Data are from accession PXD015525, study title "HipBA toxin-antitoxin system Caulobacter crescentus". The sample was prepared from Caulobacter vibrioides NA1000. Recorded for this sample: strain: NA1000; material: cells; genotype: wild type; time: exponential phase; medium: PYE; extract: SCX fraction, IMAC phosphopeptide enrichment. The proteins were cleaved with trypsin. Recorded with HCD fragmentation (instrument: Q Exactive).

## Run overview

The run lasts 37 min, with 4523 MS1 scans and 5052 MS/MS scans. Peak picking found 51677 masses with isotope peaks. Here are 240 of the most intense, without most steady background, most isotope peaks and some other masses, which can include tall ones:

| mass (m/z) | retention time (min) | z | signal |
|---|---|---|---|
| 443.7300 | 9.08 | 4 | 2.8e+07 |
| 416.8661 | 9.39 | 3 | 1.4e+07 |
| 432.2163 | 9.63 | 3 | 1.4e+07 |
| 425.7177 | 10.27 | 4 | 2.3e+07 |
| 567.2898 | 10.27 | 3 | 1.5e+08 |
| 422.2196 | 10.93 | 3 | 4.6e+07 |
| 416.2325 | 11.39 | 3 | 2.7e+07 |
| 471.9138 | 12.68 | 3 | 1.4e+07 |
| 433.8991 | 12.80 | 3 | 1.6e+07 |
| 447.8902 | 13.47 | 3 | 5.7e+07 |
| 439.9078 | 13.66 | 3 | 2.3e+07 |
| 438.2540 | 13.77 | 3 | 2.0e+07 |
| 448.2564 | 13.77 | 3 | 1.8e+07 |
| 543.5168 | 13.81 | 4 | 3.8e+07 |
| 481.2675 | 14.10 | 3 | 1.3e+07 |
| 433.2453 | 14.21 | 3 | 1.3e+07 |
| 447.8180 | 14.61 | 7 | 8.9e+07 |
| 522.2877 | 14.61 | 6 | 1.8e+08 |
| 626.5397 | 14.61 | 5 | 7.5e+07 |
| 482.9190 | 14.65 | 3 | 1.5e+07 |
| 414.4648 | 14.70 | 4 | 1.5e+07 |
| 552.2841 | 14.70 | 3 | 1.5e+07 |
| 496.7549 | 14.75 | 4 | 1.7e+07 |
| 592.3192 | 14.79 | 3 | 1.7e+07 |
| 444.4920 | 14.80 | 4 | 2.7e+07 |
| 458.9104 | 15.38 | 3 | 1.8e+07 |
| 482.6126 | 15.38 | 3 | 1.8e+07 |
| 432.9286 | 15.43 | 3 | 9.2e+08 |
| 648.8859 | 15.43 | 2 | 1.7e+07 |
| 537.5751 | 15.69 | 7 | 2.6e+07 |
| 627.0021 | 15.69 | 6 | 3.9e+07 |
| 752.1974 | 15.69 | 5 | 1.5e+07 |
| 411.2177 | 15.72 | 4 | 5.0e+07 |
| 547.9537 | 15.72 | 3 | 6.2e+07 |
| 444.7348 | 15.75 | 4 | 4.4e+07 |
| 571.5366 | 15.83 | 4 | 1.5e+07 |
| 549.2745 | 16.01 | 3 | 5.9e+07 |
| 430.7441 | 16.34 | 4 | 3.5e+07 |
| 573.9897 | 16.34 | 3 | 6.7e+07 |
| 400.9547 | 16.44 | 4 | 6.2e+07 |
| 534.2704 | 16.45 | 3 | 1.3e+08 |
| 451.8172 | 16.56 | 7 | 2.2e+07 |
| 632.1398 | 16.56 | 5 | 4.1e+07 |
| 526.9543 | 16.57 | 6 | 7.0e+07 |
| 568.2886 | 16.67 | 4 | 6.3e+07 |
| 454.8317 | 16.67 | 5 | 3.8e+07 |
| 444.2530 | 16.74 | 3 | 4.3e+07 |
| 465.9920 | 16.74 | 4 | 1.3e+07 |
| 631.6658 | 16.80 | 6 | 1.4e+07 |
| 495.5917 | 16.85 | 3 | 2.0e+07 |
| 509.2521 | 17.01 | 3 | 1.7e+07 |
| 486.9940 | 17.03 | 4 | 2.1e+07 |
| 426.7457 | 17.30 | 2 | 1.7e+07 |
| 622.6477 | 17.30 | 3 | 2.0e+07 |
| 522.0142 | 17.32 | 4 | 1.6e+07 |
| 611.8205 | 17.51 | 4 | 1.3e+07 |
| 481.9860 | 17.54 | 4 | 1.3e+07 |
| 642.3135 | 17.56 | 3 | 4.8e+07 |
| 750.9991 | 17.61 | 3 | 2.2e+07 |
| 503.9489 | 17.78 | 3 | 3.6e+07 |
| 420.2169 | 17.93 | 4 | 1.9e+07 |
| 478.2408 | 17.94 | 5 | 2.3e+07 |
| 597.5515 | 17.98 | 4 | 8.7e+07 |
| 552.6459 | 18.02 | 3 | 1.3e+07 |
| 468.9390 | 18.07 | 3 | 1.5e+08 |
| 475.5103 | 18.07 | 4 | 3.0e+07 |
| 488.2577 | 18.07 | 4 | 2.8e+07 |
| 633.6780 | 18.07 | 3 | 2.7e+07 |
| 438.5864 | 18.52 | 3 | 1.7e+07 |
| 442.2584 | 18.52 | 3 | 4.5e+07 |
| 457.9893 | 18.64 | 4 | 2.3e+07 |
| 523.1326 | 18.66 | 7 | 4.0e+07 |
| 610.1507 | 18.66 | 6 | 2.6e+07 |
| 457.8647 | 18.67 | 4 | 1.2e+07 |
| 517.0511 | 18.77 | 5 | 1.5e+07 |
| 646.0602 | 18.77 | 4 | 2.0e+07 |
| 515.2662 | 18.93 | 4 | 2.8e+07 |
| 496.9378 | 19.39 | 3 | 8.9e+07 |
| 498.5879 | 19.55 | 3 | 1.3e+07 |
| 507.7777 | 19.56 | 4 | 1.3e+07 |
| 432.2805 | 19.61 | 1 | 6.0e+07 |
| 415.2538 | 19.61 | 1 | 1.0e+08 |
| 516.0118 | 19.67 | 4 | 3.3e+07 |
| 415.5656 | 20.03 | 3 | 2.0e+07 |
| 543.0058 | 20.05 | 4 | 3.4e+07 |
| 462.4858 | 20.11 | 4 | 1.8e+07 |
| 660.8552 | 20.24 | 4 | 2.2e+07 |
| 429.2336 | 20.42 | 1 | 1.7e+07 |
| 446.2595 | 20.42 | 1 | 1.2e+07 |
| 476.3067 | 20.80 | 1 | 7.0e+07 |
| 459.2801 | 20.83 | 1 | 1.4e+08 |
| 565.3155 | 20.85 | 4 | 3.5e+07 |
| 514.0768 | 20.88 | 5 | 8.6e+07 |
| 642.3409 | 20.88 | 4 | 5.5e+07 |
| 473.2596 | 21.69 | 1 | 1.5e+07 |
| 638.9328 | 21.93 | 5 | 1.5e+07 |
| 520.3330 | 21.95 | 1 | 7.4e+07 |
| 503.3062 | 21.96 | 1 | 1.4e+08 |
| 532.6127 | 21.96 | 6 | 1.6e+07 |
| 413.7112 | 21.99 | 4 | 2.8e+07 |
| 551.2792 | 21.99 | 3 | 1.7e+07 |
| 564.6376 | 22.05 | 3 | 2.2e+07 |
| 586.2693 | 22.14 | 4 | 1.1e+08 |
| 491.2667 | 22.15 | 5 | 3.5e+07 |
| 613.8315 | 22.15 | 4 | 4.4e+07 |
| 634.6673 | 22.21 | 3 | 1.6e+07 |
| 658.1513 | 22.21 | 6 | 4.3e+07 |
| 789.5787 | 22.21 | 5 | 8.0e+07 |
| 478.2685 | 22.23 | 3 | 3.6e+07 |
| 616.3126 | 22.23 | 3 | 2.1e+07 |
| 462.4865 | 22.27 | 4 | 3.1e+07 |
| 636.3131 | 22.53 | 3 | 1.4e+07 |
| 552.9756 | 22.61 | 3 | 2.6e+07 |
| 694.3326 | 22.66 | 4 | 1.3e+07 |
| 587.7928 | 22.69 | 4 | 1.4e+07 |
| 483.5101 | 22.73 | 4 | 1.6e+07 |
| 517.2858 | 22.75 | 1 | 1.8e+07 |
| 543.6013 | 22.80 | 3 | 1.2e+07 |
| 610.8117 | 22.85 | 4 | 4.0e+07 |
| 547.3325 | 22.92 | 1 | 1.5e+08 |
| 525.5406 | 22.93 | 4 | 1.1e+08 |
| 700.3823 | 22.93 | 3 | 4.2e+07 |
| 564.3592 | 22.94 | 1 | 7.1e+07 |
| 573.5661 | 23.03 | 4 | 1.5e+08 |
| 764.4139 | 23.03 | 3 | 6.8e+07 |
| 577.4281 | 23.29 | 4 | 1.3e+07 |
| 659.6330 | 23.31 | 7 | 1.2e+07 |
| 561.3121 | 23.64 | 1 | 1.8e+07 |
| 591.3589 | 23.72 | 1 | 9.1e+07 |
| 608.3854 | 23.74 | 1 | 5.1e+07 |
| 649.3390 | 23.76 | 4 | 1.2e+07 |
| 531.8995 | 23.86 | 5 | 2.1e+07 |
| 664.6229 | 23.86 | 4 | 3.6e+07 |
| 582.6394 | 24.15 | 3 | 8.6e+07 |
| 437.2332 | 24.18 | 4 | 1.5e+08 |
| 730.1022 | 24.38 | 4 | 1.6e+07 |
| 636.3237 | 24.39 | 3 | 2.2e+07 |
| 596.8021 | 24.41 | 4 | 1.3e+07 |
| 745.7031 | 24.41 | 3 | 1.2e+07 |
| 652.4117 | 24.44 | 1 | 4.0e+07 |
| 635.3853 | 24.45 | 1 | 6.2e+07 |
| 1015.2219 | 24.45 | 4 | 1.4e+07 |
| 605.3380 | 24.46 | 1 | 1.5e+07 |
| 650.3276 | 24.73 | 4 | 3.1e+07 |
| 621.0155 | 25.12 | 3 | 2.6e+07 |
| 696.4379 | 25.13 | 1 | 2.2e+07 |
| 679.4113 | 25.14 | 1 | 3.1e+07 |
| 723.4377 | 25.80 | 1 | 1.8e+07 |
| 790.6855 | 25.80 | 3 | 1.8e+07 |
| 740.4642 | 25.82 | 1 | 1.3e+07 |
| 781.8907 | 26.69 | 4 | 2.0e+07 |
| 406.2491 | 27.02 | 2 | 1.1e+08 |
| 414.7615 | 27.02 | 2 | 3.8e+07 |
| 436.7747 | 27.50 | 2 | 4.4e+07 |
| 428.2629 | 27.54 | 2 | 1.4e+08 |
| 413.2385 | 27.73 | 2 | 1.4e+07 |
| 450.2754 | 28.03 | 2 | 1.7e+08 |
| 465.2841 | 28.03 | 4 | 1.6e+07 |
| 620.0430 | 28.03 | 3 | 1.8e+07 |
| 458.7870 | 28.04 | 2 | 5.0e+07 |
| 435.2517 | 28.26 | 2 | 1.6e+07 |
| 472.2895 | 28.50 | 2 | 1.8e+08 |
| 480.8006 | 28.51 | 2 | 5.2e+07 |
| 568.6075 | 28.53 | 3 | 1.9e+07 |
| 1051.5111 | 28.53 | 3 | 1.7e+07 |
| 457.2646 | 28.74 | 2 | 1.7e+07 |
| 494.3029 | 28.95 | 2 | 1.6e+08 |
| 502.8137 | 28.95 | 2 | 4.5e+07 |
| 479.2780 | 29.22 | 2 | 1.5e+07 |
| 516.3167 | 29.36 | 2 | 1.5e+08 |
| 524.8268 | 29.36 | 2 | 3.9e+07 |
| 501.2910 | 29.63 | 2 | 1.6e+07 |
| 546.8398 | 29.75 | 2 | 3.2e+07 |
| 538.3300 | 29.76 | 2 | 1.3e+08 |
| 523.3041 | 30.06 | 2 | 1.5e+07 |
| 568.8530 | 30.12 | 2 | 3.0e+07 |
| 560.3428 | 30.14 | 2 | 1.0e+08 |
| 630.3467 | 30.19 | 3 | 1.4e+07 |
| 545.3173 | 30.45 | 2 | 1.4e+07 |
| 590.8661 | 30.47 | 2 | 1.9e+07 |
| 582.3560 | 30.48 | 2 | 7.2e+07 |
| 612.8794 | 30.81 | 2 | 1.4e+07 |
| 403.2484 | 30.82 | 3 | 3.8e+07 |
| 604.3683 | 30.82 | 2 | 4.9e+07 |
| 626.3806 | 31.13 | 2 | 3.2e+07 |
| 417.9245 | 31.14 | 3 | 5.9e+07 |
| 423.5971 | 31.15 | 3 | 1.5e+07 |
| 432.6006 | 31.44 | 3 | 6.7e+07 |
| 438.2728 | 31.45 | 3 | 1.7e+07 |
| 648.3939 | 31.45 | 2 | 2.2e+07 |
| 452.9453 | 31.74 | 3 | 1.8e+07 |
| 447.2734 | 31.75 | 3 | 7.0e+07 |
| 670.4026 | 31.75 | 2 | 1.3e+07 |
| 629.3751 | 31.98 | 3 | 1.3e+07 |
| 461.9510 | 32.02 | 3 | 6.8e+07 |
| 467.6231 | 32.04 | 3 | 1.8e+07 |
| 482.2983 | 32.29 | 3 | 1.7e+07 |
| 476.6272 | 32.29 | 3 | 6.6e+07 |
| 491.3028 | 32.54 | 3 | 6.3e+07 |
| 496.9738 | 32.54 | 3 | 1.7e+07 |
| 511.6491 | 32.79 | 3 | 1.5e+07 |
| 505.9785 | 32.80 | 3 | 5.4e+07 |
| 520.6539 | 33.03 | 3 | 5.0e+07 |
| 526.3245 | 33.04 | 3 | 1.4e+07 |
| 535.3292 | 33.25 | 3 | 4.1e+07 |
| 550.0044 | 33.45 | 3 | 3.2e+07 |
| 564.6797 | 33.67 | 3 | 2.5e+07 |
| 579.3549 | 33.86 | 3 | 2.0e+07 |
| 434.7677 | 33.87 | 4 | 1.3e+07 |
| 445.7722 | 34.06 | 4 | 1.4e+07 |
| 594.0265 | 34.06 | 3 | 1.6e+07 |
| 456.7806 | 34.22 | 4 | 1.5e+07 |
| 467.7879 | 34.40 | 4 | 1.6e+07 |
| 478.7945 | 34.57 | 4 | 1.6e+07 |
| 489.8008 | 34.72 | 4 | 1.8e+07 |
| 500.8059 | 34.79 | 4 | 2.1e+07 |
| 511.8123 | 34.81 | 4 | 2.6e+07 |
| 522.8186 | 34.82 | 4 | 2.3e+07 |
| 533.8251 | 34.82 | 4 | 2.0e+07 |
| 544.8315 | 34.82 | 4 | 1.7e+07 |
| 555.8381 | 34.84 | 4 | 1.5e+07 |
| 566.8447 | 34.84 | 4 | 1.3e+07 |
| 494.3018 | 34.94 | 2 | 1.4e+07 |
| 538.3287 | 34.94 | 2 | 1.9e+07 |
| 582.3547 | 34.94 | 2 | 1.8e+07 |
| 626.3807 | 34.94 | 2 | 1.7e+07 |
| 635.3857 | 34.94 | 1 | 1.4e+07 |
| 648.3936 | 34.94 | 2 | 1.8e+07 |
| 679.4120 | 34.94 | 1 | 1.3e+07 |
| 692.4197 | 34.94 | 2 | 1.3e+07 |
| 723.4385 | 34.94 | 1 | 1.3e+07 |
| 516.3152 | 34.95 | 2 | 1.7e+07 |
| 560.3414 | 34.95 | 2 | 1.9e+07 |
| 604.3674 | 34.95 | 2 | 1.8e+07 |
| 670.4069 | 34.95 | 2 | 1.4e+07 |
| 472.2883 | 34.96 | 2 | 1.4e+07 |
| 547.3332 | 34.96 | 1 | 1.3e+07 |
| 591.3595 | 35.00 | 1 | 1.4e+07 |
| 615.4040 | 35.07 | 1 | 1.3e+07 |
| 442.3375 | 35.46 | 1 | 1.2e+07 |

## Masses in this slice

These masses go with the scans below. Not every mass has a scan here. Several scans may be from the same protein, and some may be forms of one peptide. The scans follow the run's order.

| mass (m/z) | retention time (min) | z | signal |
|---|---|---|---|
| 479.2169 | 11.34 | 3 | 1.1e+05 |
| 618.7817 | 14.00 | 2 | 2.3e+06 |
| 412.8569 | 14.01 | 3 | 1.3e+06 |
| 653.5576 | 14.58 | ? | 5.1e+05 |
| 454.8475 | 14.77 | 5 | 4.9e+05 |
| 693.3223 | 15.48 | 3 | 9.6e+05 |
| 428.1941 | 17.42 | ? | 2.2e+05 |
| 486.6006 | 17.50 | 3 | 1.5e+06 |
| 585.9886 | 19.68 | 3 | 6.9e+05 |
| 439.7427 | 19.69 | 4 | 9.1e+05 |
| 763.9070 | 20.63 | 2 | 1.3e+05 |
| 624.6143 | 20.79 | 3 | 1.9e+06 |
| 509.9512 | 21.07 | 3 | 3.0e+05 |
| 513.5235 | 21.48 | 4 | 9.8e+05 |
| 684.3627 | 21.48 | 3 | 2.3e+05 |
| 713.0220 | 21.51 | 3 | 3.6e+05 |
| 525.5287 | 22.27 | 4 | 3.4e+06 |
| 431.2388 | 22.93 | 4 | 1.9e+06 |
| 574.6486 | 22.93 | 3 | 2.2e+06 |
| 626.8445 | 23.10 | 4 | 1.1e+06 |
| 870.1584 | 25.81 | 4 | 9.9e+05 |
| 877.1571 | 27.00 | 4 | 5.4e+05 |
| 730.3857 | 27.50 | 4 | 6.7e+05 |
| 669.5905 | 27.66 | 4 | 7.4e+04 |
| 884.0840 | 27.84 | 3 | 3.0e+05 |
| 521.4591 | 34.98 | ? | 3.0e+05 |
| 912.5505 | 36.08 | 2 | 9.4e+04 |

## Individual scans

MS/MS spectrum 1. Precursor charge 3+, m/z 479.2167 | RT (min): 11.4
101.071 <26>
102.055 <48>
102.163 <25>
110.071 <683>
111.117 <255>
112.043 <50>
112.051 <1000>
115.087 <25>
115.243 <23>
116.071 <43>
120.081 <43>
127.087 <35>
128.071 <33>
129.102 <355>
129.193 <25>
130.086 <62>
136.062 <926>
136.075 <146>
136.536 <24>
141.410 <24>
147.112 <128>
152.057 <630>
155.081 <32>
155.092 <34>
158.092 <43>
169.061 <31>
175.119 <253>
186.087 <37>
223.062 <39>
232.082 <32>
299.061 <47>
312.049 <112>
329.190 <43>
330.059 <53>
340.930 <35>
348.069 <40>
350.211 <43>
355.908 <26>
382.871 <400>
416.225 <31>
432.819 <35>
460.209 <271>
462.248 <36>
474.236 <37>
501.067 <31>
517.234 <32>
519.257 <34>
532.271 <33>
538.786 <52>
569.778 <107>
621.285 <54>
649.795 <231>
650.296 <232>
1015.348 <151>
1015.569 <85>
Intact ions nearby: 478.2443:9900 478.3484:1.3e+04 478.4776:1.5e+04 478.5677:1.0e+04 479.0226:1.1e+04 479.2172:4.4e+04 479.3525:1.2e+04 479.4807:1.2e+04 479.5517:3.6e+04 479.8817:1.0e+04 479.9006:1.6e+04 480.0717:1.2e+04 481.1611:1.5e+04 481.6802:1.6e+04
Peaks accounted for: none
Proposed sequence: no confident match

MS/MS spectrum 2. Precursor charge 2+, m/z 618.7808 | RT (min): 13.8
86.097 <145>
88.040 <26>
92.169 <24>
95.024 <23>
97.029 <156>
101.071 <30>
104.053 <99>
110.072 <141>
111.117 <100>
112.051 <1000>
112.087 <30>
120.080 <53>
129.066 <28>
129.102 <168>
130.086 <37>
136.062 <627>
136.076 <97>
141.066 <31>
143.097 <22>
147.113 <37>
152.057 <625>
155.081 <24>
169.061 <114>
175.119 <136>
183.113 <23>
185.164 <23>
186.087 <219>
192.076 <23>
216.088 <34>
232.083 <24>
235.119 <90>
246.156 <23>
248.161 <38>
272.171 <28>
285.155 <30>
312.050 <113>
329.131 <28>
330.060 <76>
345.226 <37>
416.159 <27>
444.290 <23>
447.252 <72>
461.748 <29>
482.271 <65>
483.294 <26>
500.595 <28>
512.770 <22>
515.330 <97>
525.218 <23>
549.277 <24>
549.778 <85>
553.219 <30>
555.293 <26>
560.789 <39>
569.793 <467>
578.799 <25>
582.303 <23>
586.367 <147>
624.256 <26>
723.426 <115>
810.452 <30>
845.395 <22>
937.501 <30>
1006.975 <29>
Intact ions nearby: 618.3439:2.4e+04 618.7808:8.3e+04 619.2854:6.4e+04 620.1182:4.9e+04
Peaks accounted for:
569.793: precursor-H3PO4^2
586.367: y6
110.072: imm(H)
175.119: y1
723.426: y7
104.053: imm(M)
515.330: y5
447.252: y9-H3PO4^2
345.226: y3
112.087: imm(R-NH3)
810.452: y8
553.219: b6-H3PO4
329.131: b4-H3PO4
416.159: b5-H3PO4
624.256: b7-H3PO4
444.290: y4
246.156: y2
512.770: y10-H3PO4^2
Proposed sequence: GGMT(ph)SHAAVVAR
ID confidence: 95%
Other candidates: none found
From: Pyruvate, phosphate dikinase (CCNA_01538, A0A0H3C7L8)

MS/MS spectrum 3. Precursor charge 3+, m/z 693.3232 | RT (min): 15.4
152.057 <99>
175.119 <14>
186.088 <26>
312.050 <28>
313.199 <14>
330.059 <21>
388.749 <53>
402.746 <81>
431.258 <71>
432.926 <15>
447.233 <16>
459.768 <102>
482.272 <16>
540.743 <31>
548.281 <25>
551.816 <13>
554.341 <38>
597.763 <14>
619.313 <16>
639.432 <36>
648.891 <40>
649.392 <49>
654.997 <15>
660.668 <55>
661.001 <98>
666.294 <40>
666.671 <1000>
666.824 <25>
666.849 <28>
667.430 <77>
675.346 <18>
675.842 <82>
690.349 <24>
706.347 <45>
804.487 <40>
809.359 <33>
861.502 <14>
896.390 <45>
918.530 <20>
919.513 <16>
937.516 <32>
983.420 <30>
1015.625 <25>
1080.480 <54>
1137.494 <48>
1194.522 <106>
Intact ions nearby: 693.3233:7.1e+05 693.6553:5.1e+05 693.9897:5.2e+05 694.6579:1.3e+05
Peaks accounted for:
459.768: b9^2
661.001: precursor-H3PO4^3 13C
402.746: b7^2
667.430: b6
431.258: b8^2
660.668: precursor-H3PO4^3
706.347: y7
896.390: y9
804.487: b7
554.341: b5
639.432: a6
809.359: y8
548.281: y5
918.530: b9
619.313: y6
447.233: y4
175.119: y1
861.502: b8
Proposed sequence: RVLGQLHGGPS(ph)SCSATGTNR
ID confidence: 85%
Other candidates: RVLGQLHGGPSS(ph)CSATGTNR (15%)
The doubt is over which residue is modified.
From: Protease 1 (P15636, Achromobacter lyticus), a common contaminant

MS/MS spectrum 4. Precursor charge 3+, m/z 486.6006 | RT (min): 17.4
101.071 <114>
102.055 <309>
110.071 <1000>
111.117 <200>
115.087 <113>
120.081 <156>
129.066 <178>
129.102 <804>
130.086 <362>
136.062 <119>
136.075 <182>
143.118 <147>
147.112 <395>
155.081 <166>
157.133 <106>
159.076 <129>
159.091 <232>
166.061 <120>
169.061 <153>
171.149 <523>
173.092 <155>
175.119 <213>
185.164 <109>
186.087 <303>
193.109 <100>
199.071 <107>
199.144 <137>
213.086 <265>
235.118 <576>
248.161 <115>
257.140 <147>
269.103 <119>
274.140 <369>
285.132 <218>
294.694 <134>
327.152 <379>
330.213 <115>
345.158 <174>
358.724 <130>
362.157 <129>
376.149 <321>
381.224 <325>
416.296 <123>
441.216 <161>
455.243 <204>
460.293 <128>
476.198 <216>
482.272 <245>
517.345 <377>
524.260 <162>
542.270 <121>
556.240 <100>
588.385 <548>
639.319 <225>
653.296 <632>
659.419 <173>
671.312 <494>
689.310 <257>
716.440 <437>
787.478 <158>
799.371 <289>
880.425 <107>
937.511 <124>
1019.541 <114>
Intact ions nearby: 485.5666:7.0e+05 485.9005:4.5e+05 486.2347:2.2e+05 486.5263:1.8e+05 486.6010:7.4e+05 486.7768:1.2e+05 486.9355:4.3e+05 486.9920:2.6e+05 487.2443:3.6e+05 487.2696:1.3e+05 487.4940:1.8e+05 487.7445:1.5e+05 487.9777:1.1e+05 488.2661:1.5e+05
Peaks accounted for:
110.071: imm(H)
129.102: y1-H2O
588.385: y5
671.312: b6
716.440: y7
147.112: y1
327.152: b6-H2O^2
517.345: y4
130.086: y1-NH3
102.055: imm(E)
799.371: b8
285.132: b2
455.243: b4
129.066: AG internal
659.419: y6
155.081: AT-H2O internal
524.260: b5-H2O
787.478: y8
120.081: imm(F)
173.092: AT internal
257.140: a2
294.694: y5^2
358.724: y7^2
416.296: y3
542.270: b5
330.213: y6^2
101.071: AG-CO internal
Proposed sequence: HFGLSEAGAATIRK
ID confidence: 99%
Other candidates: none found
From: Aldo/keto reductase family protein (CCNA_03097, A0A0H3CCD3)
Likely interfering peptide: SHHNVGGLPDYMK, 3+, precursor 485.57. Ions: b3 362.157, y3 441.216, b4 476.198, y4 556.240, y5 653.296, b7 689.310, y8 880.425

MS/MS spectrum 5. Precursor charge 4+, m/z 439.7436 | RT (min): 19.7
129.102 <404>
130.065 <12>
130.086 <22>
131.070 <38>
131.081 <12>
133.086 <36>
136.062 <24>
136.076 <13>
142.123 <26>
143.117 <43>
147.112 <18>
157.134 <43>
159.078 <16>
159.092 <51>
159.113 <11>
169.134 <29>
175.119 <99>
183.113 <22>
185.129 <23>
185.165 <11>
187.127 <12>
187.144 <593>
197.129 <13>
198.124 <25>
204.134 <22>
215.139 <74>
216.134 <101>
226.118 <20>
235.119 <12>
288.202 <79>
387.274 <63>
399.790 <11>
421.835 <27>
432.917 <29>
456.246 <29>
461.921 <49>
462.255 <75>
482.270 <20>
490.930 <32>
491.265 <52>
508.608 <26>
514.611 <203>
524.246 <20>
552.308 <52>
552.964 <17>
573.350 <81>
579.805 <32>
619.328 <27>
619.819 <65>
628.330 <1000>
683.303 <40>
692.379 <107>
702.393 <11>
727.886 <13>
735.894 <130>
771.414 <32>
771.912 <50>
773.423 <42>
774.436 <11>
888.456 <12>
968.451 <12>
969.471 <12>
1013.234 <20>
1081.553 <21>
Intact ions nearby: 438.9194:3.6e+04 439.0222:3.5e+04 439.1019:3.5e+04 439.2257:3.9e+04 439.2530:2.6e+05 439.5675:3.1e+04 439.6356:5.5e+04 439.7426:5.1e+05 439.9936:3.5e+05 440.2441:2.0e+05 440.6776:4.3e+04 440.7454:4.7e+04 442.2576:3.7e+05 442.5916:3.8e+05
Peaks accounted for:
628.330: y10^2
187.144: a2
514.611: y13^3
735.894: y12^2
692.379: y11^2
216.134: SK internal
175.119: y1
573.350: y4
288.202: y2
462.255: y11^3 13C
215.139: b2
619.819: y10-NH3^2
387.274: y3
491.265: y12^3 13C
552.308: y14^3
159.092: imm(W)
771.912: y13^2 13C
461.921: y11^3
157.134: LA-CO internal
773.423: y6
579.805: y9^2
490.930: y12^3
771.414: y13^2
619.328: y10-H2O^2
198.124: SK-H2O internal
185.129: LA internal
159.078: AS internal
197.129: b2-H2O
888.456: y7
131.081: AS-CO internal
702.393: y5
Proposed sequence: TLASKPNRDAEWVLR
ID confidence: 99%
Other candidates: none found
From: Acylamino-acid-releasing enzyme (CCNA_03839, A0A0H3CEH6)

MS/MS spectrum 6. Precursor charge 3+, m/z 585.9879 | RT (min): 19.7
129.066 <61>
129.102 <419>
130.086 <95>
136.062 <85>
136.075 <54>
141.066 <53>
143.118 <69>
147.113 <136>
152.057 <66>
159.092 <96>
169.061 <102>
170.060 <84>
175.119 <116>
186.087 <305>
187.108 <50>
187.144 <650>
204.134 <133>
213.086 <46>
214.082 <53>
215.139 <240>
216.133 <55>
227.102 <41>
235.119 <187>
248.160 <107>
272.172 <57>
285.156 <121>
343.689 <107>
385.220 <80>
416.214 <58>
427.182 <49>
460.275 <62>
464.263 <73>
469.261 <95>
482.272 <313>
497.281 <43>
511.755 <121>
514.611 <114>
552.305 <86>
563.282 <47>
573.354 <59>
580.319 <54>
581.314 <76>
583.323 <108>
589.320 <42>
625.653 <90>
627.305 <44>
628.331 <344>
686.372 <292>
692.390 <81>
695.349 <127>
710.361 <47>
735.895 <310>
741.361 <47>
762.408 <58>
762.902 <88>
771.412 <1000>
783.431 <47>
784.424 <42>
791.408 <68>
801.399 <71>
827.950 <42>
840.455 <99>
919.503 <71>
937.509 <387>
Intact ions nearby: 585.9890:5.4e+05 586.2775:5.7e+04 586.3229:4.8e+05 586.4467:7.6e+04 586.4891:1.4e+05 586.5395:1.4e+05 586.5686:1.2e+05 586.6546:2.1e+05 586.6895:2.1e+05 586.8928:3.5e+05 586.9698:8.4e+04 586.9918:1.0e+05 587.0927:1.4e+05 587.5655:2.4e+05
Same neutral mass as scan 5, at another charge and at about the same time. Recurring here: that scan's b2, y1, y4, y10^2, y12^2, y13^2, y13^3 and y14^3.
Peaks accounted for:
771.412: y13^2
187.144: a2
628.331: y10^2
735.895: y12^2
215.139: b2
175.119: y1
514.611: y13^3
159.092: imm(W)
762.902: y13-NH3^2
552.305: y14^3
573.354: y4
762.408: y13-H2O^2
580.319: precursor-NH3^3
827.950: y14^2
Proposed sequence: TLASKPNRDAEWVLR
ID confidence: 99%
Other candidates: none found
From: Acylamino-acid-releasing enzyme (CCNA_03839, A0A0H3CEH6)

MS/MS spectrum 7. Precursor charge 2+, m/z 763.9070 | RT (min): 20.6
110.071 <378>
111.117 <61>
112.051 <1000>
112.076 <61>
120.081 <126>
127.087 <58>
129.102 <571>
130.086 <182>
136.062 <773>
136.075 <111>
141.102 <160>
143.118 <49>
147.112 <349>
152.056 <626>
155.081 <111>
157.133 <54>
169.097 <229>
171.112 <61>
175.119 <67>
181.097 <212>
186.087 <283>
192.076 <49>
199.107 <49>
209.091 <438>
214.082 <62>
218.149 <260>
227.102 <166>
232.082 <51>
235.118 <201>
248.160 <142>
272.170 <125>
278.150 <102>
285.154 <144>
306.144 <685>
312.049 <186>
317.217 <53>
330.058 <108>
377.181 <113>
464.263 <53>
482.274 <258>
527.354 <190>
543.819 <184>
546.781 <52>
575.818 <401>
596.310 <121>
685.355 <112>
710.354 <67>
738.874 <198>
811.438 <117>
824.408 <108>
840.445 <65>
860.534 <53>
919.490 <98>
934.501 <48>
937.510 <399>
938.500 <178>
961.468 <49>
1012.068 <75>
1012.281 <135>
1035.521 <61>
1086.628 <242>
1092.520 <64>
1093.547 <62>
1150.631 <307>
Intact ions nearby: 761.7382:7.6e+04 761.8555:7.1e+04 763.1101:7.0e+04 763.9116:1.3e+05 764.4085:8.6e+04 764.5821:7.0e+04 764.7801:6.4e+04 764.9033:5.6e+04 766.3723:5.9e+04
Peaks accounted for:
306.144: b3
129.102: y1-H2O
209.091: b2
575.818: y10^2
110.071: imm(H)
147.112: y1
1150.631: y10
218.149: y2
1086.628: y10-CH4SO
181.097: a2
527.354: y5
543.819: y10-CH4SO^2
130.086: y1-NH3
377.181: b4
278.150: a3
860.534: y8-CH4SO
317.217: y3
Proposed sequence: (pyro)-QPPAPEIM(ox)HPLVAK
ID confidence: 99%
Other candidates: none found
From: Pyruvate, phosphate dikinase (CCNA_01538, A0A0H3C7L8)

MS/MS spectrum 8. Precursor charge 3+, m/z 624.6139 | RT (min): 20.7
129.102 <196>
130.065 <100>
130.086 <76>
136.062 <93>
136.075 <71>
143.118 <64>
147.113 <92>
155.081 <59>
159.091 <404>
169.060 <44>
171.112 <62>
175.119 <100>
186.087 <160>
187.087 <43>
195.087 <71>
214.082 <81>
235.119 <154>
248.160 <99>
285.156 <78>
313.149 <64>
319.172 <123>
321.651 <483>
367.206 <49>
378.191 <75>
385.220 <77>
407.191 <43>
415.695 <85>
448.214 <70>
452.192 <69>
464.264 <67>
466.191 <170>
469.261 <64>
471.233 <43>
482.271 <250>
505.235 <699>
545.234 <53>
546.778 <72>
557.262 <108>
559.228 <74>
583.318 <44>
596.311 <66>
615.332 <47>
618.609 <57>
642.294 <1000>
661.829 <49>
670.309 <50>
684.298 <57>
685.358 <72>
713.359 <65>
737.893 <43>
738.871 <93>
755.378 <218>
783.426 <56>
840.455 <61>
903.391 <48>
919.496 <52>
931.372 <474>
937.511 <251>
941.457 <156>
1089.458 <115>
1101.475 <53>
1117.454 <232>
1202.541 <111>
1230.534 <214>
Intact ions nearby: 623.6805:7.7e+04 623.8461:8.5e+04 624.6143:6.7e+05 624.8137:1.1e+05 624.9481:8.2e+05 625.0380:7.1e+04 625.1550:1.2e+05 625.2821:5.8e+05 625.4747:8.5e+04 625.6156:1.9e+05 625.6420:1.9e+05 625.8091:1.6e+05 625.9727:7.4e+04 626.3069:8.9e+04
Peaks accounted for: none
Proposed sequence: unidentified

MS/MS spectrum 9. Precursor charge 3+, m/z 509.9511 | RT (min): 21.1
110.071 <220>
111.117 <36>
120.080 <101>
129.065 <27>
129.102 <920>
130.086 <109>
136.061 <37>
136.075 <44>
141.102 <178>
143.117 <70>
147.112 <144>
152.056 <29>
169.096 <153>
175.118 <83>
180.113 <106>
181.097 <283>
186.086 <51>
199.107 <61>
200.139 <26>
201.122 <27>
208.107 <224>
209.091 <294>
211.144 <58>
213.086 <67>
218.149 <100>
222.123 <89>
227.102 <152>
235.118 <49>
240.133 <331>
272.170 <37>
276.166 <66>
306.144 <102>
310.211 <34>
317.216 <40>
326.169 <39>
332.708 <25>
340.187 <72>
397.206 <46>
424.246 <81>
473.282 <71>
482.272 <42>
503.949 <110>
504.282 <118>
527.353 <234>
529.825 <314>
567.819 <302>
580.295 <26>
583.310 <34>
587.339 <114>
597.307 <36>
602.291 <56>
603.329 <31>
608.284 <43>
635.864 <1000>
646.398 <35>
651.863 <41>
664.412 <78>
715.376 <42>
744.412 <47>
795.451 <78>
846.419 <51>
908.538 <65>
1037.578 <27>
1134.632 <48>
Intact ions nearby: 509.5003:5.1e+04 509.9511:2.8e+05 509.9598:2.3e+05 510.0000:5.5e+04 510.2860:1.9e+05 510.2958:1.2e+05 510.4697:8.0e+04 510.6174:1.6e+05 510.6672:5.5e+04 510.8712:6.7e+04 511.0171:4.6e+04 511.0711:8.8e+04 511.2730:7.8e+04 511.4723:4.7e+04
Against scan 7, this peptide measures about 1.03 Da heavier. The peaks in common include that scan's y1, y2, y3 and y5.
Peaks accounted for:
129.102: y1-H2O
567.819: y10^2
209.091: b2-NH3
527.353: y5
208.107: b2-H2O
110.071: imm(H)
147.112: y1
504.282: precursor-H2O^3 13C
503.949: precursor-H2O^3
130.086: y1-NH3
306.144: b3-NH3
218.149: y2
664.412: y6
795.451: y7
340.187: PEI internal
908.538: y8
602.291: b6-H2O
846.419: b8-H2O
1134.632: y10
608.284: PEIMH internal
715.376: b7-H2O
651.863: y12^2
317.216: y3
597.307: b11-H2O^2
310.211: PLV internal
201.122: y2-NH3
1037.578: y9
200.139: y2-H2O
332.708: y6^2
Proposed sequence: QPPAPEIMHPLVAK
ID confidence: 99%
Other candidates: none found
From: Pyruvate, phosphate dikinase (CCNA_01538, A0A0H3C7L8)

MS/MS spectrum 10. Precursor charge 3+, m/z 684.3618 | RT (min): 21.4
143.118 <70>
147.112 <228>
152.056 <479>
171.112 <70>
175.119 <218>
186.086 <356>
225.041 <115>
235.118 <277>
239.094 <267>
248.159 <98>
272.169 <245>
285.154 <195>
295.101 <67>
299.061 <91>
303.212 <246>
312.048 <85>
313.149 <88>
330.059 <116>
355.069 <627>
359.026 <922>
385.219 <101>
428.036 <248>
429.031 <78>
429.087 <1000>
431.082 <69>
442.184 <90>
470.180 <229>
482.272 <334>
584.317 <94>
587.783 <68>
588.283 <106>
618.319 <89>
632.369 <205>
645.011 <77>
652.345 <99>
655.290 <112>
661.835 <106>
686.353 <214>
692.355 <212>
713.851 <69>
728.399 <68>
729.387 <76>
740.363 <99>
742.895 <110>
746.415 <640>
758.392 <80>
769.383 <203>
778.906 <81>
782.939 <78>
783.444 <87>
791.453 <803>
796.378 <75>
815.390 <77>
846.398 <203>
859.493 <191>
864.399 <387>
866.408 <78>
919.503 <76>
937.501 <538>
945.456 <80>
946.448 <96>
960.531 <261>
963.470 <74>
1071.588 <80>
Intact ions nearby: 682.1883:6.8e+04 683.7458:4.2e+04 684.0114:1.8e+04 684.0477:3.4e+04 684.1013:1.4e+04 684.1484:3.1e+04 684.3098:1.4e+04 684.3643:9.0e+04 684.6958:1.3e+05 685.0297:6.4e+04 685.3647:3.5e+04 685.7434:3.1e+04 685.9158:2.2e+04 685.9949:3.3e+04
Peaks accounted for:
791.453: y14^2
746.415: y6
864.399: b8
960.531: y8
303.212: y2
470.180: b4
147.112: y1
632.369: y5
846.398: b8-H2O
859.493: y7
588.283: b11-NH3^2
385.219: LDR internal
946.448: b9-NH3
442.184: a4
783.444: y14-NH3^2 13C
1071.588: y9-NH3
945.456: b9-H2O
866.408: b16-NH3^2
782.939: y14-NH3^2
729.387: y6-NH3
963.470: b9
587.783: b11-H2O^2
728.399: y6-H2O
Proposed sequence: MNSHPPLSVQTLNTLDRK
ID confidence: 99%
Other candidates: none found
From: 2-oxo-4-hydroxy-4-carboxy-5-ureidoimidazoline decarboxylase (CCNA_02689, A0A0H3CCU1)

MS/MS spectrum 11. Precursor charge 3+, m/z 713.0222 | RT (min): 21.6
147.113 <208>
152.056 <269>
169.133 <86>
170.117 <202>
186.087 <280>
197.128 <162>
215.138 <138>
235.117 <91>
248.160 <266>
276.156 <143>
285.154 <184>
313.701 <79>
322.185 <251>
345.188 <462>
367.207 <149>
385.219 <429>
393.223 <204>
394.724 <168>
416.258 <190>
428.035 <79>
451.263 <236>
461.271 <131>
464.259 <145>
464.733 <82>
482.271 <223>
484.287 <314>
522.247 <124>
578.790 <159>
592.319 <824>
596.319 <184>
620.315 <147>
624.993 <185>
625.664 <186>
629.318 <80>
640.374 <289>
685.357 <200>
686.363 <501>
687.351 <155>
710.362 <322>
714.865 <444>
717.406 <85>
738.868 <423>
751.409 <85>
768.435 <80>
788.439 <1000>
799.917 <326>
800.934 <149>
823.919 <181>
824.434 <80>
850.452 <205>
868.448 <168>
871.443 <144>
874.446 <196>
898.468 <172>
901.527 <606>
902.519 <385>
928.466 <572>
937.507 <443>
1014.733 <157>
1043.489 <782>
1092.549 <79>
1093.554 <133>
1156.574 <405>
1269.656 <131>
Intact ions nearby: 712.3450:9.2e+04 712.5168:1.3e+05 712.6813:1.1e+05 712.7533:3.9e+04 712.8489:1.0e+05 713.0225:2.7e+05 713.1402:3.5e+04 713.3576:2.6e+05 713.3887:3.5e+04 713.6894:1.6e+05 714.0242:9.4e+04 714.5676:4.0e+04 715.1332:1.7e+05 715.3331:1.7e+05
Peaks accounted for:
788.439: b9
592.319: b7
901.527: b10
345.188: b8^2
322.185: b3
451.263: b10^2
147.113: y1
393.223: b4
285.154: QGV internal
394.724: b9^2
367.207: y3-H3PO4
464.259: b5
Proposed sequence: LAHAAGAPVLLDGCQGVVHT(ph)K
ID confidence: 90%
Other candidates: none found
From: Cysteine desulfurase (CCNA_01936, A0A0H3CAQ0)

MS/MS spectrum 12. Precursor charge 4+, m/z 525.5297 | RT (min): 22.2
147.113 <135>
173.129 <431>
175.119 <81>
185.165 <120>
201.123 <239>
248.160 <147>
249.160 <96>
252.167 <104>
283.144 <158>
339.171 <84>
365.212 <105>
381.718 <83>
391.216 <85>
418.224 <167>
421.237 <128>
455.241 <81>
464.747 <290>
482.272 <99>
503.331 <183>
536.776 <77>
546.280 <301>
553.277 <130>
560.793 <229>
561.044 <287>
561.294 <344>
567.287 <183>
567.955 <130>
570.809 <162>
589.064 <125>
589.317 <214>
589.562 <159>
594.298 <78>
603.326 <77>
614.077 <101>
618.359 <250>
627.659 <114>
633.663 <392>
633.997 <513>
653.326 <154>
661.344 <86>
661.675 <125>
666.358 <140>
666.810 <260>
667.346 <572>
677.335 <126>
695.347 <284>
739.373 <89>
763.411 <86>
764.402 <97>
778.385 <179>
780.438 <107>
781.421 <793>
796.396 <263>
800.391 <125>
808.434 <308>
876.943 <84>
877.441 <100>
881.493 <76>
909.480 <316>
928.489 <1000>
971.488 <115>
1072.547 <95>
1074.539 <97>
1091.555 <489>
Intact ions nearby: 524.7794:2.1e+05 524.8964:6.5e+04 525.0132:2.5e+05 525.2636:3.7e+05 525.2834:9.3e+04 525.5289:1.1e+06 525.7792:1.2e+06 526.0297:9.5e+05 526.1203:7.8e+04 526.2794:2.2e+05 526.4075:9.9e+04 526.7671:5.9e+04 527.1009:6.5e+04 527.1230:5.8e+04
Peaks accounted for:
928.489: y7
781.421: y6
667.346: y17^3
633.997: y16^3 13C
1091.555: y8
173.129: a2
633.663: y16^3
546.280: y8^2
464.747: y7^2
618.359: y5
201.123: b2
503.331: y4
248.160: y2
147.113: y1
252.167: y4^2
877.441: b15^2 13C
763.411: y6-H2O
391.216: y6^2
876.943: b15^2
Proposed sequence: VTGPREPGTLYFYDRVTK
ID confidence: 99%
Other candidates: none found
From: Acylamino-acid-releasing enzyme (CCNA_03839, A0A0H3CEH6)

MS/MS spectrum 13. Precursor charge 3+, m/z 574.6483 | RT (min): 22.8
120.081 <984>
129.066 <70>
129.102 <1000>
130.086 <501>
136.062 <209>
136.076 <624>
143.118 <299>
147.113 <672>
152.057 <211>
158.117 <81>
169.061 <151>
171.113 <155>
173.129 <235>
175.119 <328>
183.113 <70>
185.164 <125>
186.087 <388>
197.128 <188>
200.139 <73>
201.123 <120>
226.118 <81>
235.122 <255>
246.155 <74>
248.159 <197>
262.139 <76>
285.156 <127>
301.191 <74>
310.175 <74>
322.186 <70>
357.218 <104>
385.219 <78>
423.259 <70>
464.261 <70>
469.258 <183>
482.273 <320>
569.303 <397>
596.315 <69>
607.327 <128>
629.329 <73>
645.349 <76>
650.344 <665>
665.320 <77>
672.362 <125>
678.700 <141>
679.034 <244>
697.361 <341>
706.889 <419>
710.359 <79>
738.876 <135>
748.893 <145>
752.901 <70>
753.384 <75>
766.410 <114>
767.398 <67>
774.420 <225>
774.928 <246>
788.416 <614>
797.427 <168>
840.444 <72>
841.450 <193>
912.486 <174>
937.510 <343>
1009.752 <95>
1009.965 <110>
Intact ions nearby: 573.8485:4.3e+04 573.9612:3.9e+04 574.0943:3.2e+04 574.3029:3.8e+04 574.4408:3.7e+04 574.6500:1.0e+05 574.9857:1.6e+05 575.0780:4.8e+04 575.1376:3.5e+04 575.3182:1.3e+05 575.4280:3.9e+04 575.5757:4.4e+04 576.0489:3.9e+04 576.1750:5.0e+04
Peaks accounted for:
129.102: y1-H2O
120.081: imm(F)
147.113: y1
650.344: b11^2
136.076: imm(Y)
788.416: b13^2
130.086: y1-NH3
706.889: b12^2
569.303: b5
697.361: b6
173.129: a2
841.450: y6
912.486: y7
285.156: b5^2
201.123: b2
385.219: RDL internal
310.175: y2
423.259: y3
752.901: y12-NH3^2
183.113: b2-H2O
Proposed sequence: TVRPDQLAFRDLYK
ID confidence: 99%
Other candidates: none found
From: N-acyl-L-amino acid amidohydrolase (CCNA_03347, A0A0H3CEN1)

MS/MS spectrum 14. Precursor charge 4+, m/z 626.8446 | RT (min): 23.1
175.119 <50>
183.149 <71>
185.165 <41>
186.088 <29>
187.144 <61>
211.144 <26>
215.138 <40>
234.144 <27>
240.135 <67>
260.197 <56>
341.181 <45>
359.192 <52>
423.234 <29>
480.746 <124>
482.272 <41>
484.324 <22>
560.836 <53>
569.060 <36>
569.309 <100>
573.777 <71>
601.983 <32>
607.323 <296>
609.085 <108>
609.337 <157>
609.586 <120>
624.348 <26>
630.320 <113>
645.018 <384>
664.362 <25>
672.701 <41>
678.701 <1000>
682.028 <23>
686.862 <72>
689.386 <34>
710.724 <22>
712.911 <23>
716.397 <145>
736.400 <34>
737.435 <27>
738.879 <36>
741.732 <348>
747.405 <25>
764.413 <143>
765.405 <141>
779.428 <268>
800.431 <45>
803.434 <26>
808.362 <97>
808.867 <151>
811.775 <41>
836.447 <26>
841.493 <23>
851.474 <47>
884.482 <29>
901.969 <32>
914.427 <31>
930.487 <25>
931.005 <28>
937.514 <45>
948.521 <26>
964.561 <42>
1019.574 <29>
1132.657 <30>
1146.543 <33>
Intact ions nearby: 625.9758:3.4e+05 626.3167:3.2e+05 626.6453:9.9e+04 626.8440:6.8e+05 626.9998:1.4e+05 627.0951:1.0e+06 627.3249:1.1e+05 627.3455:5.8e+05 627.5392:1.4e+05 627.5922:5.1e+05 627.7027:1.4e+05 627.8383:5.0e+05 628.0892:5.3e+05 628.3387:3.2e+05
Peaks accounted for:
741.732: y22^3
607.323: b6-NH3
779.428: y23^3
609.337: y24^4 13C
480.746: y9^2
609.586: y24^4 13C2
630.320: y12^2
609.085: y24^4
686.862: y13^2
573.777: y11^2
800.431: y16^2
811.775: y24^3
1146.543: y11
1132.657: b12
423.234: y8^2
186.088: AGG internal
884.482: y18^2
1019.574: b11
737.435: b7
234.144: y2
624.348: b6
Proposed sequence: APIGERLPAGGLLIADDRNVGANSK
ID confidence: 99%
Other candidates: none found
From: Myo-inositol-hexaphosphate 3-phosphohydrolase (CCNA_01353, A0A0H3C7P7)

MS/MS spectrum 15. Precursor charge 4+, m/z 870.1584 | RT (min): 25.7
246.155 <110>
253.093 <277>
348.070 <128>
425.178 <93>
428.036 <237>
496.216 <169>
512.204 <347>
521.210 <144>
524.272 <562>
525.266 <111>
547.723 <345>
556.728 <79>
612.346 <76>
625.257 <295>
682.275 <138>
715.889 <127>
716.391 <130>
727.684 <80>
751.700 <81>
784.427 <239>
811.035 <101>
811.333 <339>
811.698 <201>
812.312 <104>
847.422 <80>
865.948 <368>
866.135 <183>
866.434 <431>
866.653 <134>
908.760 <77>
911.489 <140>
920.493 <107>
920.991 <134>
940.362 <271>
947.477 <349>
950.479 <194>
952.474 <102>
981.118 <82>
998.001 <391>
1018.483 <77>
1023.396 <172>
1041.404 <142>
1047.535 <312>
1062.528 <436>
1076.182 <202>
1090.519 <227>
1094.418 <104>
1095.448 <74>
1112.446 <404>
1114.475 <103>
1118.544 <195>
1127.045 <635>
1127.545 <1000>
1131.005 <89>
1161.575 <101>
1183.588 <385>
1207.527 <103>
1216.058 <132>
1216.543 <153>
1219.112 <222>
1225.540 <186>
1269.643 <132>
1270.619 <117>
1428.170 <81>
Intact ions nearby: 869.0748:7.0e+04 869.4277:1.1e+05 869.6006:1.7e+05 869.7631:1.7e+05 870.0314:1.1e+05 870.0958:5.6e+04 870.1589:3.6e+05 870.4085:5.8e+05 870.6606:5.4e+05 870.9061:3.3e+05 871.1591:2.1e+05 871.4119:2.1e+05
Peaks accounted for:
1127.545: y18^2 13C
1127.045: y18^2
524.272: y9^2
1062.528: y17^2
1112.446: b11
998.001: y16^2
1183.588: y19^2
865.948: y14^2
947.477: y15^2
512.204: b10-H2O^2
547.723: b11-H2O^2
811.333: b8
1047.535: y9
625.257: b6
253.093: b2
940.362: b9
784.427: y13^2
1219.112: y20^2
1118.544: y18-NH3^2
950.479: y8
1225.540: b12
1023.396: b10-H2O
496.216: b5
521.210: b10^2
1041.404: b10
682.275: b7
1216.058: b21^2
1269.643: y21^2
716.391: y12^2 13C
715.889: y12^2
1207.527: b12-H2O
1161.575: y10
811.035: b21^3
425.178: b4
751.700: y18^3
556.728: b11^2
1018.483: y26^3
Proposed sequence: HDTAAEGEETALEETYYHRLNPPQGFAFQR
ID confidence: 99%
Other candidates: none found
From: Myo-inositol catabolism protein IolB (iolB, A0A0H3C7W4)

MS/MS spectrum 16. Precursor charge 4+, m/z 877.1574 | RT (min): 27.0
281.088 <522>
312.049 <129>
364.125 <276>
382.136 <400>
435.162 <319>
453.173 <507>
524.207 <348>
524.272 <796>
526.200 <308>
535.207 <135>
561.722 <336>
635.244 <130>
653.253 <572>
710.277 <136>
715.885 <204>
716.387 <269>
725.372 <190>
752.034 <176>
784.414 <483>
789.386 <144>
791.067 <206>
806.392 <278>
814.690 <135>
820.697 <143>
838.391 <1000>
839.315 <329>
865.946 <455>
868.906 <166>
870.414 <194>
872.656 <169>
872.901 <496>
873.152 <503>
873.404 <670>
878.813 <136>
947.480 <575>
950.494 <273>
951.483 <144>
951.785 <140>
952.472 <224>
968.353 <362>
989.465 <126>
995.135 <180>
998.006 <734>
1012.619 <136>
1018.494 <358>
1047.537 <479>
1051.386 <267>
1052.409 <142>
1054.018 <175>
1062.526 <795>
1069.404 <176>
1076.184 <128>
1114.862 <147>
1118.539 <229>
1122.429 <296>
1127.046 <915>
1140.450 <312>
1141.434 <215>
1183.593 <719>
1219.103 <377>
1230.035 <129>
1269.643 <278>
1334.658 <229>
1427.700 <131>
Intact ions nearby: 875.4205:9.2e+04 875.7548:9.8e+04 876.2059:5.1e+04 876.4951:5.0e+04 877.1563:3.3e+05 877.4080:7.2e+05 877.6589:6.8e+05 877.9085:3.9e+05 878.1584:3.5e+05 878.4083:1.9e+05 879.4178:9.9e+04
Relative to scan 15, the neutral mass is about 28.00 Da heavier. Recurring here: that scan's y15^2, y16^2, y17^2, y18^2, y19^2, y20^2, y21^2 and y26^3. Shifted by that mass: scan 15's b2 to 281.088, b4 to 453.173, b5 to 524.207, b6 to 653.253, b7 to 710.277.
Peaks accounted for:
1127.046: y18^2
524.272: y9^2
1062.526: y17^2
998.006: y16^2
1183.593: y19^2
873.404: precursor-NH3^4 13C2
947.480: y15^2
653.253: b6
281.088: b2
453.173: b4
873.152: precursor-NH3^4 13C
872.901: precursor-NH3^4
784.414: y13^2
1047.537: y9
865.946: y14^2
382.136: b3
1219.103: y20^2
968.353: b9
1018.494: y26^3
524.207: b5
561.722: b11-H2O^2
839.315: b8
435.162: b4-H2O
1140.450: b11
526.200: b10-H2O^2
1122.429: b11-H2O
1269.643: y21^2
364.125: b3-H2O
950.494: y8
716.387: y12^2 13C
1051.386: b10-H2O
1118.539: y18-NH3^2
715.885: y12^2
725.372: y6
1069.404: b10
1054.018: y17-NH3^2
872.656: precursor-H2O^4
789.386: y19^3
951.785: y24^3
710.277: b7
535.207: b10^2
635.244: b6-H2O
1230.035: b21^2
Proposed sequence: (fo)-HDTAAEGEETALEETYYHRLNPPQGFAFQR
ID confidence: 85%
Other candidates: none found
From: Myo-inositol catabolism protein IolB (iolB, A0A0H3C7W4)

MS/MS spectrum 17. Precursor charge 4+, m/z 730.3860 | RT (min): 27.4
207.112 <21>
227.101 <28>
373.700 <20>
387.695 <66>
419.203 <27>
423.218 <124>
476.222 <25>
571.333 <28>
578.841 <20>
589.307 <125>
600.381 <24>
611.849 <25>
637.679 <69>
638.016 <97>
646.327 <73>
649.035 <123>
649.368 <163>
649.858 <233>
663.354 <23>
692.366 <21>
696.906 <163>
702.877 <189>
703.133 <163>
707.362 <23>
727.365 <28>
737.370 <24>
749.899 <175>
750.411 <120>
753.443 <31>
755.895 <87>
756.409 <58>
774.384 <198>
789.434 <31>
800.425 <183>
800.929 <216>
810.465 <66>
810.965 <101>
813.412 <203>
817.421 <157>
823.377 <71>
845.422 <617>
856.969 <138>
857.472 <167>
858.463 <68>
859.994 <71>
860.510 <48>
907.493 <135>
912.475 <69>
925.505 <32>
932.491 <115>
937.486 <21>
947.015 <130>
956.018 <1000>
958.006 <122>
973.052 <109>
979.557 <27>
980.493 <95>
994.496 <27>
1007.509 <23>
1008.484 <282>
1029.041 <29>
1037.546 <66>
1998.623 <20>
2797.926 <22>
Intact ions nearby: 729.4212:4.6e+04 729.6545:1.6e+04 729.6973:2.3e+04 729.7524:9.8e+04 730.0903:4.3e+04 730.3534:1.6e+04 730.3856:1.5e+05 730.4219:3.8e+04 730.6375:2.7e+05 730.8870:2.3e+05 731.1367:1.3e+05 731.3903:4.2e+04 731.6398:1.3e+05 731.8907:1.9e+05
Peaks accounted for:
956.018: y17^2
845.422: b8
1008.484: b9
800.929: y14^2 13C
774.384: b7
800.425: y14^2
749.899: y13^2
857.472: y15^2 13C
817.421: y7-H2O
856.969: y15^2
907.493: y16^2
947.015: y17-H2O^2
589.307: b5
423.218: b8^2
932.491: y8
638.016: y17^3 13C
980.493: a9
646.327: b6
637.679: y17^3
387.695: b7^2
1037.546: y18^2
1029.041: y18-NH3^2
227.101: PE internal
419.203: b3
476.222: b4
692.366: y12-H2O^2
Proposed sequence: RFDGIGQAYPTLTPERLAPMETLSVR
ID confidence: 90%
Other candidates: none found
From: Acylamino-acid-releasing enzyme (CCNA_03839, A0A0H3CEH6)

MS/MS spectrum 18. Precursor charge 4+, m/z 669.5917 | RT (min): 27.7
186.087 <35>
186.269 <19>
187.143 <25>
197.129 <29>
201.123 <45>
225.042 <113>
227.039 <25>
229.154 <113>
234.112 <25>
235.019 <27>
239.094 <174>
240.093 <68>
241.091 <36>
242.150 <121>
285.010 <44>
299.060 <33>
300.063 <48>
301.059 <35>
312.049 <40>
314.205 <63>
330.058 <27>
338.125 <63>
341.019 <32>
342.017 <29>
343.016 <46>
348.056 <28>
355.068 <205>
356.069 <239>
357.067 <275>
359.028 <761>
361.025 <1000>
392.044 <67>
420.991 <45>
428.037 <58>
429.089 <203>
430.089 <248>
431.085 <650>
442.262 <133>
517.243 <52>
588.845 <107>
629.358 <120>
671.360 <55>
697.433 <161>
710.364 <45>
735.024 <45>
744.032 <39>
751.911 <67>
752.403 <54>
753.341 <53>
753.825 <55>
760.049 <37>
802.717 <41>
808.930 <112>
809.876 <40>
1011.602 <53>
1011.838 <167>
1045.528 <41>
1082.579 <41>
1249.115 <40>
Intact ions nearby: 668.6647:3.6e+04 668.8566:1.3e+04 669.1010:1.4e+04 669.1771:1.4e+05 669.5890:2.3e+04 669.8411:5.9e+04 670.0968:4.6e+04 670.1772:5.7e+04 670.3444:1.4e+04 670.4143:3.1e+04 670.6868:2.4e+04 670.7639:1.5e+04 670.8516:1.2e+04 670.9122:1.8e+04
Peaks accounted for:
697.433: y6
808.930: y13^2
588.845: y10^2
751.911: y12^2
517.243: b5
710.364: b7-CH4SO
Proposed sequence: ALM(ox)NAWADGLNYYLQTHPTVKPR
ID confidence: 60%
Other candidates: none found
From: Chitooligosaccharide deacetylase (CCNA_01180, A0A0H3C7H9), if the peptide is right

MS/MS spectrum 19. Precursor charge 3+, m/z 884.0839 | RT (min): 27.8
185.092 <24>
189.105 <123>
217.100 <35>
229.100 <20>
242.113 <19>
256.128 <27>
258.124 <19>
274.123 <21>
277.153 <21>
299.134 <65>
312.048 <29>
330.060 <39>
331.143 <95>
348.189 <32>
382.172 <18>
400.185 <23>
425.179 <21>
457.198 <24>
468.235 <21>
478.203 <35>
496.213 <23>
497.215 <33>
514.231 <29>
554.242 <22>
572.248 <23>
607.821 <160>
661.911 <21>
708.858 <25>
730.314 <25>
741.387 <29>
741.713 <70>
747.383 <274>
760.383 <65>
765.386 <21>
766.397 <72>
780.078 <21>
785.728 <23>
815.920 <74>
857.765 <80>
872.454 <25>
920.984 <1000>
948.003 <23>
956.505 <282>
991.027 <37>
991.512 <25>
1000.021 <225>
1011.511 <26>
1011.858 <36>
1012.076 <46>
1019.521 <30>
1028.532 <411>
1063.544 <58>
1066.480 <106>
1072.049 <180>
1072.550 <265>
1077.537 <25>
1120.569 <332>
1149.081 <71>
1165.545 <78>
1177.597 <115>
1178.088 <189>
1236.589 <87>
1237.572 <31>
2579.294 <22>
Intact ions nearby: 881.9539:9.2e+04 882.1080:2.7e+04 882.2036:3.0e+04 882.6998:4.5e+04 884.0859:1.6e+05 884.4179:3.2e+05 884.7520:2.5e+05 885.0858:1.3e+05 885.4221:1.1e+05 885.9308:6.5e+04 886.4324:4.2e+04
Peaks accounted for:
920.984: y16^2
1028.532: y19^2
956.505: y17^2
1000.021: y18^2
607.821: y10^2
189.105: a2
331.143: b4
815.920: y14^2
991.027: y18-H2O^2
217.100: b2
497.215: b6-H3PO4
348.189: IFS internal
1019.521: y19-H2O^2
256.128: SAP internal
708.858: y12^2
872.454: y15^2
991.512: y18-NH3^2
400.185: QAAE internal
948.003: y17-NH3^2
554.242: b7-H3PO4
274.123: b3
765.386: y13^2
Proposed sequence: CLGGPS(ph)GSAPITISDQAAEHIFSRR
ID confidence: 65%
Other candidates: CLGGPSGS(ph)APITISDQAAEHIFSRR (35%)
The doubt is over which residue is modified.
From: Serine-pyruvate aminotransferase (CCNA_02687, A0A0H3CB84)

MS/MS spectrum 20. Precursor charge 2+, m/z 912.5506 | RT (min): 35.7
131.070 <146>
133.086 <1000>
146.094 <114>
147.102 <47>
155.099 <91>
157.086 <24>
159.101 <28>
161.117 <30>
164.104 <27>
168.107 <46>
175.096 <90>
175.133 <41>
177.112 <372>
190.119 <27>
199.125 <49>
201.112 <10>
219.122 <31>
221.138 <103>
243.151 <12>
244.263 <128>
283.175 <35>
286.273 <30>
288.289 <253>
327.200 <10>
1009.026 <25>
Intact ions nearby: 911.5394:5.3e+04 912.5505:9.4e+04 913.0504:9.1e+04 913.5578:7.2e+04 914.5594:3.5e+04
Peaks accounted for: none
Proposed sequence: unknown

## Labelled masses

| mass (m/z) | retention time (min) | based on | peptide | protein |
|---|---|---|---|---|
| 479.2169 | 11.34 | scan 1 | unknown | - |
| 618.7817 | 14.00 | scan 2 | GGMT(ph)SHAAVVAR | Pyruvate, phosphate dikinase (A0A0H3C7L8) |
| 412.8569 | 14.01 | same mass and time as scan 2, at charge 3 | GGMT(ph)SHAAVVAR | Pyruvate, phosphate dikinase (A0A0H3C7L8) |
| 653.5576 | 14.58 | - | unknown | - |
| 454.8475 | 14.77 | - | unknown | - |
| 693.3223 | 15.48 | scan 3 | RVLGQLHGGPS(ph)SCSATGTNR (site uncertain) | Protease 1 (P15636) of Achromobacter lyticus, a contaminant |
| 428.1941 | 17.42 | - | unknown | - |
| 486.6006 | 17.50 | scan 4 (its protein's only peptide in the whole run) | HFGLSEAGAATIRK | Aldo/keto reductase family protein (A0A0H3CCD3) (rests on one peptide) |
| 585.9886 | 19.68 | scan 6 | TLASKPNRDAEWVLR | Acylamino-acid-releasing enzyme (A0A0H3CEH6) |
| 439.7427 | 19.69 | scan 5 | TLASKPNRDAEWVLR | Acylamino-acid-releasing enzyme (A0A0H3CEH6) |
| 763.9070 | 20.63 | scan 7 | (pyro)-QPPAPEIM(ox)HPLVAK | Pyruvate, phosphate dikinase (A0A0H3C7L8) |
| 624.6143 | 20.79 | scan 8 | unknown | - |
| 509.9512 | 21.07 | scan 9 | QPPAPEIMHPLVAK | Pyruvate, phosphate dikinase (A0A0H3C7L8) |
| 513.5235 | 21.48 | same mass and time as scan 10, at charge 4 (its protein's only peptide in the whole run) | MNSHPPLSVQTLNTLDRK | 2-oxo-4-hydroxy-4-carboxy-5-ureidoimidazoline decarboxylase (A0A0H3CCU1) (rests on one peptide) |
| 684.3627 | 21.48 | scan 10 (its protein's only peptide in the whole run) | MNSHPPLSVQTLNTLDRK | 2-oxo-4-hydroxy-4-carboxy-5-ureidoimidazoline decarboxylase (A0A0H3CCU1) (rests on one peptide) |
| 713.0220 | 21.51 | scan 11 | LAHAAGAPVLLDGCQGVVHT(ph)K | Cysteine desulfurase (A0A0H3CAQ0) |
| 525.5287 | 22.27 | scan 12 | VTGPREPGTLYFYDRVTK | Acylamino-acid-releasing enzyme (A0A0H3CEH6) |
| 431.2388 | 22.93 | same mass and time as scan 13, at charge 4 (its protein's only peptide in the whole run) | TVRPDQLAFRDLYK | N-acyl-L-amino acid amidohydrolase (A0A0H3CEN1) (rests on one peptide) |
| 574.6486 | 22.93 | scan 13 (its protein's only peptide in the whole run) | TVRPDQLAFRDLYK | N-acyl-L-amino acid amidohydrolase (A0A0H3CEN1) (rests on one peptide) |
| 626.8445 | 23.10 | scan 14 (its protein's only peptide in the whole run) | APIGERLPAGGLLIADDRNVGANSK | Myo-inositol-hexaphosphate 3-phosphohydrolase (A0A0H3C7P7) (rests on one peptide) |
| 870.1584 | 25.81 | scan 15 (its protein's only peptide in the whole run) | HDTAAEGEETALEETYYHRLNPPQGFAFQR | iolB (rests on one peptide) |
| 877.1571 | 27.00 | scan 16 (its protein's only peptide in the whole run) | (fo)-HDTAAEGEETALEETYYHRLNPPQGFAFQR | iolB (rests on one peptide) |
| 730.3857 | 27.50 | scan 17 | RFDGIGQAYPTLTPERLAPMETLSVR | Acylamino-acid-releasing enzyme (A0A0H3CEH6) |
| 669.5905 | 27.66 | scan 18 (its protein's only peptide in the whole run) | ALM(ox)NAWADGLNYYLQTHPTVKPR (uncertain) | Chitooligosaccharide deacetylase (A0A0H3C7H9), if the peptide is right (rests on one peptide) |
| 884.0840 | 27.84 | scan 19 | CLGGPS(ph)GSAPITISDQAAEHIFSRR (site uncertain) | Serine-pyruvate aminotransferase (A0A0H3CB84) |
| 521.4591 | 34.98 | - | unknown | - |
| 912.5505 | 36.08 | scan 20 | unknown | - |

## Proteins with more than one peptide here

- Scans 2, 7 and 9: 2 peptides of Pyruvate, phosphate dikinase (CCNA_01538, A0A0H3C7L8). These scans cover residues 470-481 and 717-730 of its 896 residues.
- Scans 5, 6, 12 and 17: 3 peptides of Acylamino-acid-releasing enzyme (CCNA_03839, A0A0H3CEH6). These scans cover residues 301-315 and 373-416 of its 667 residues.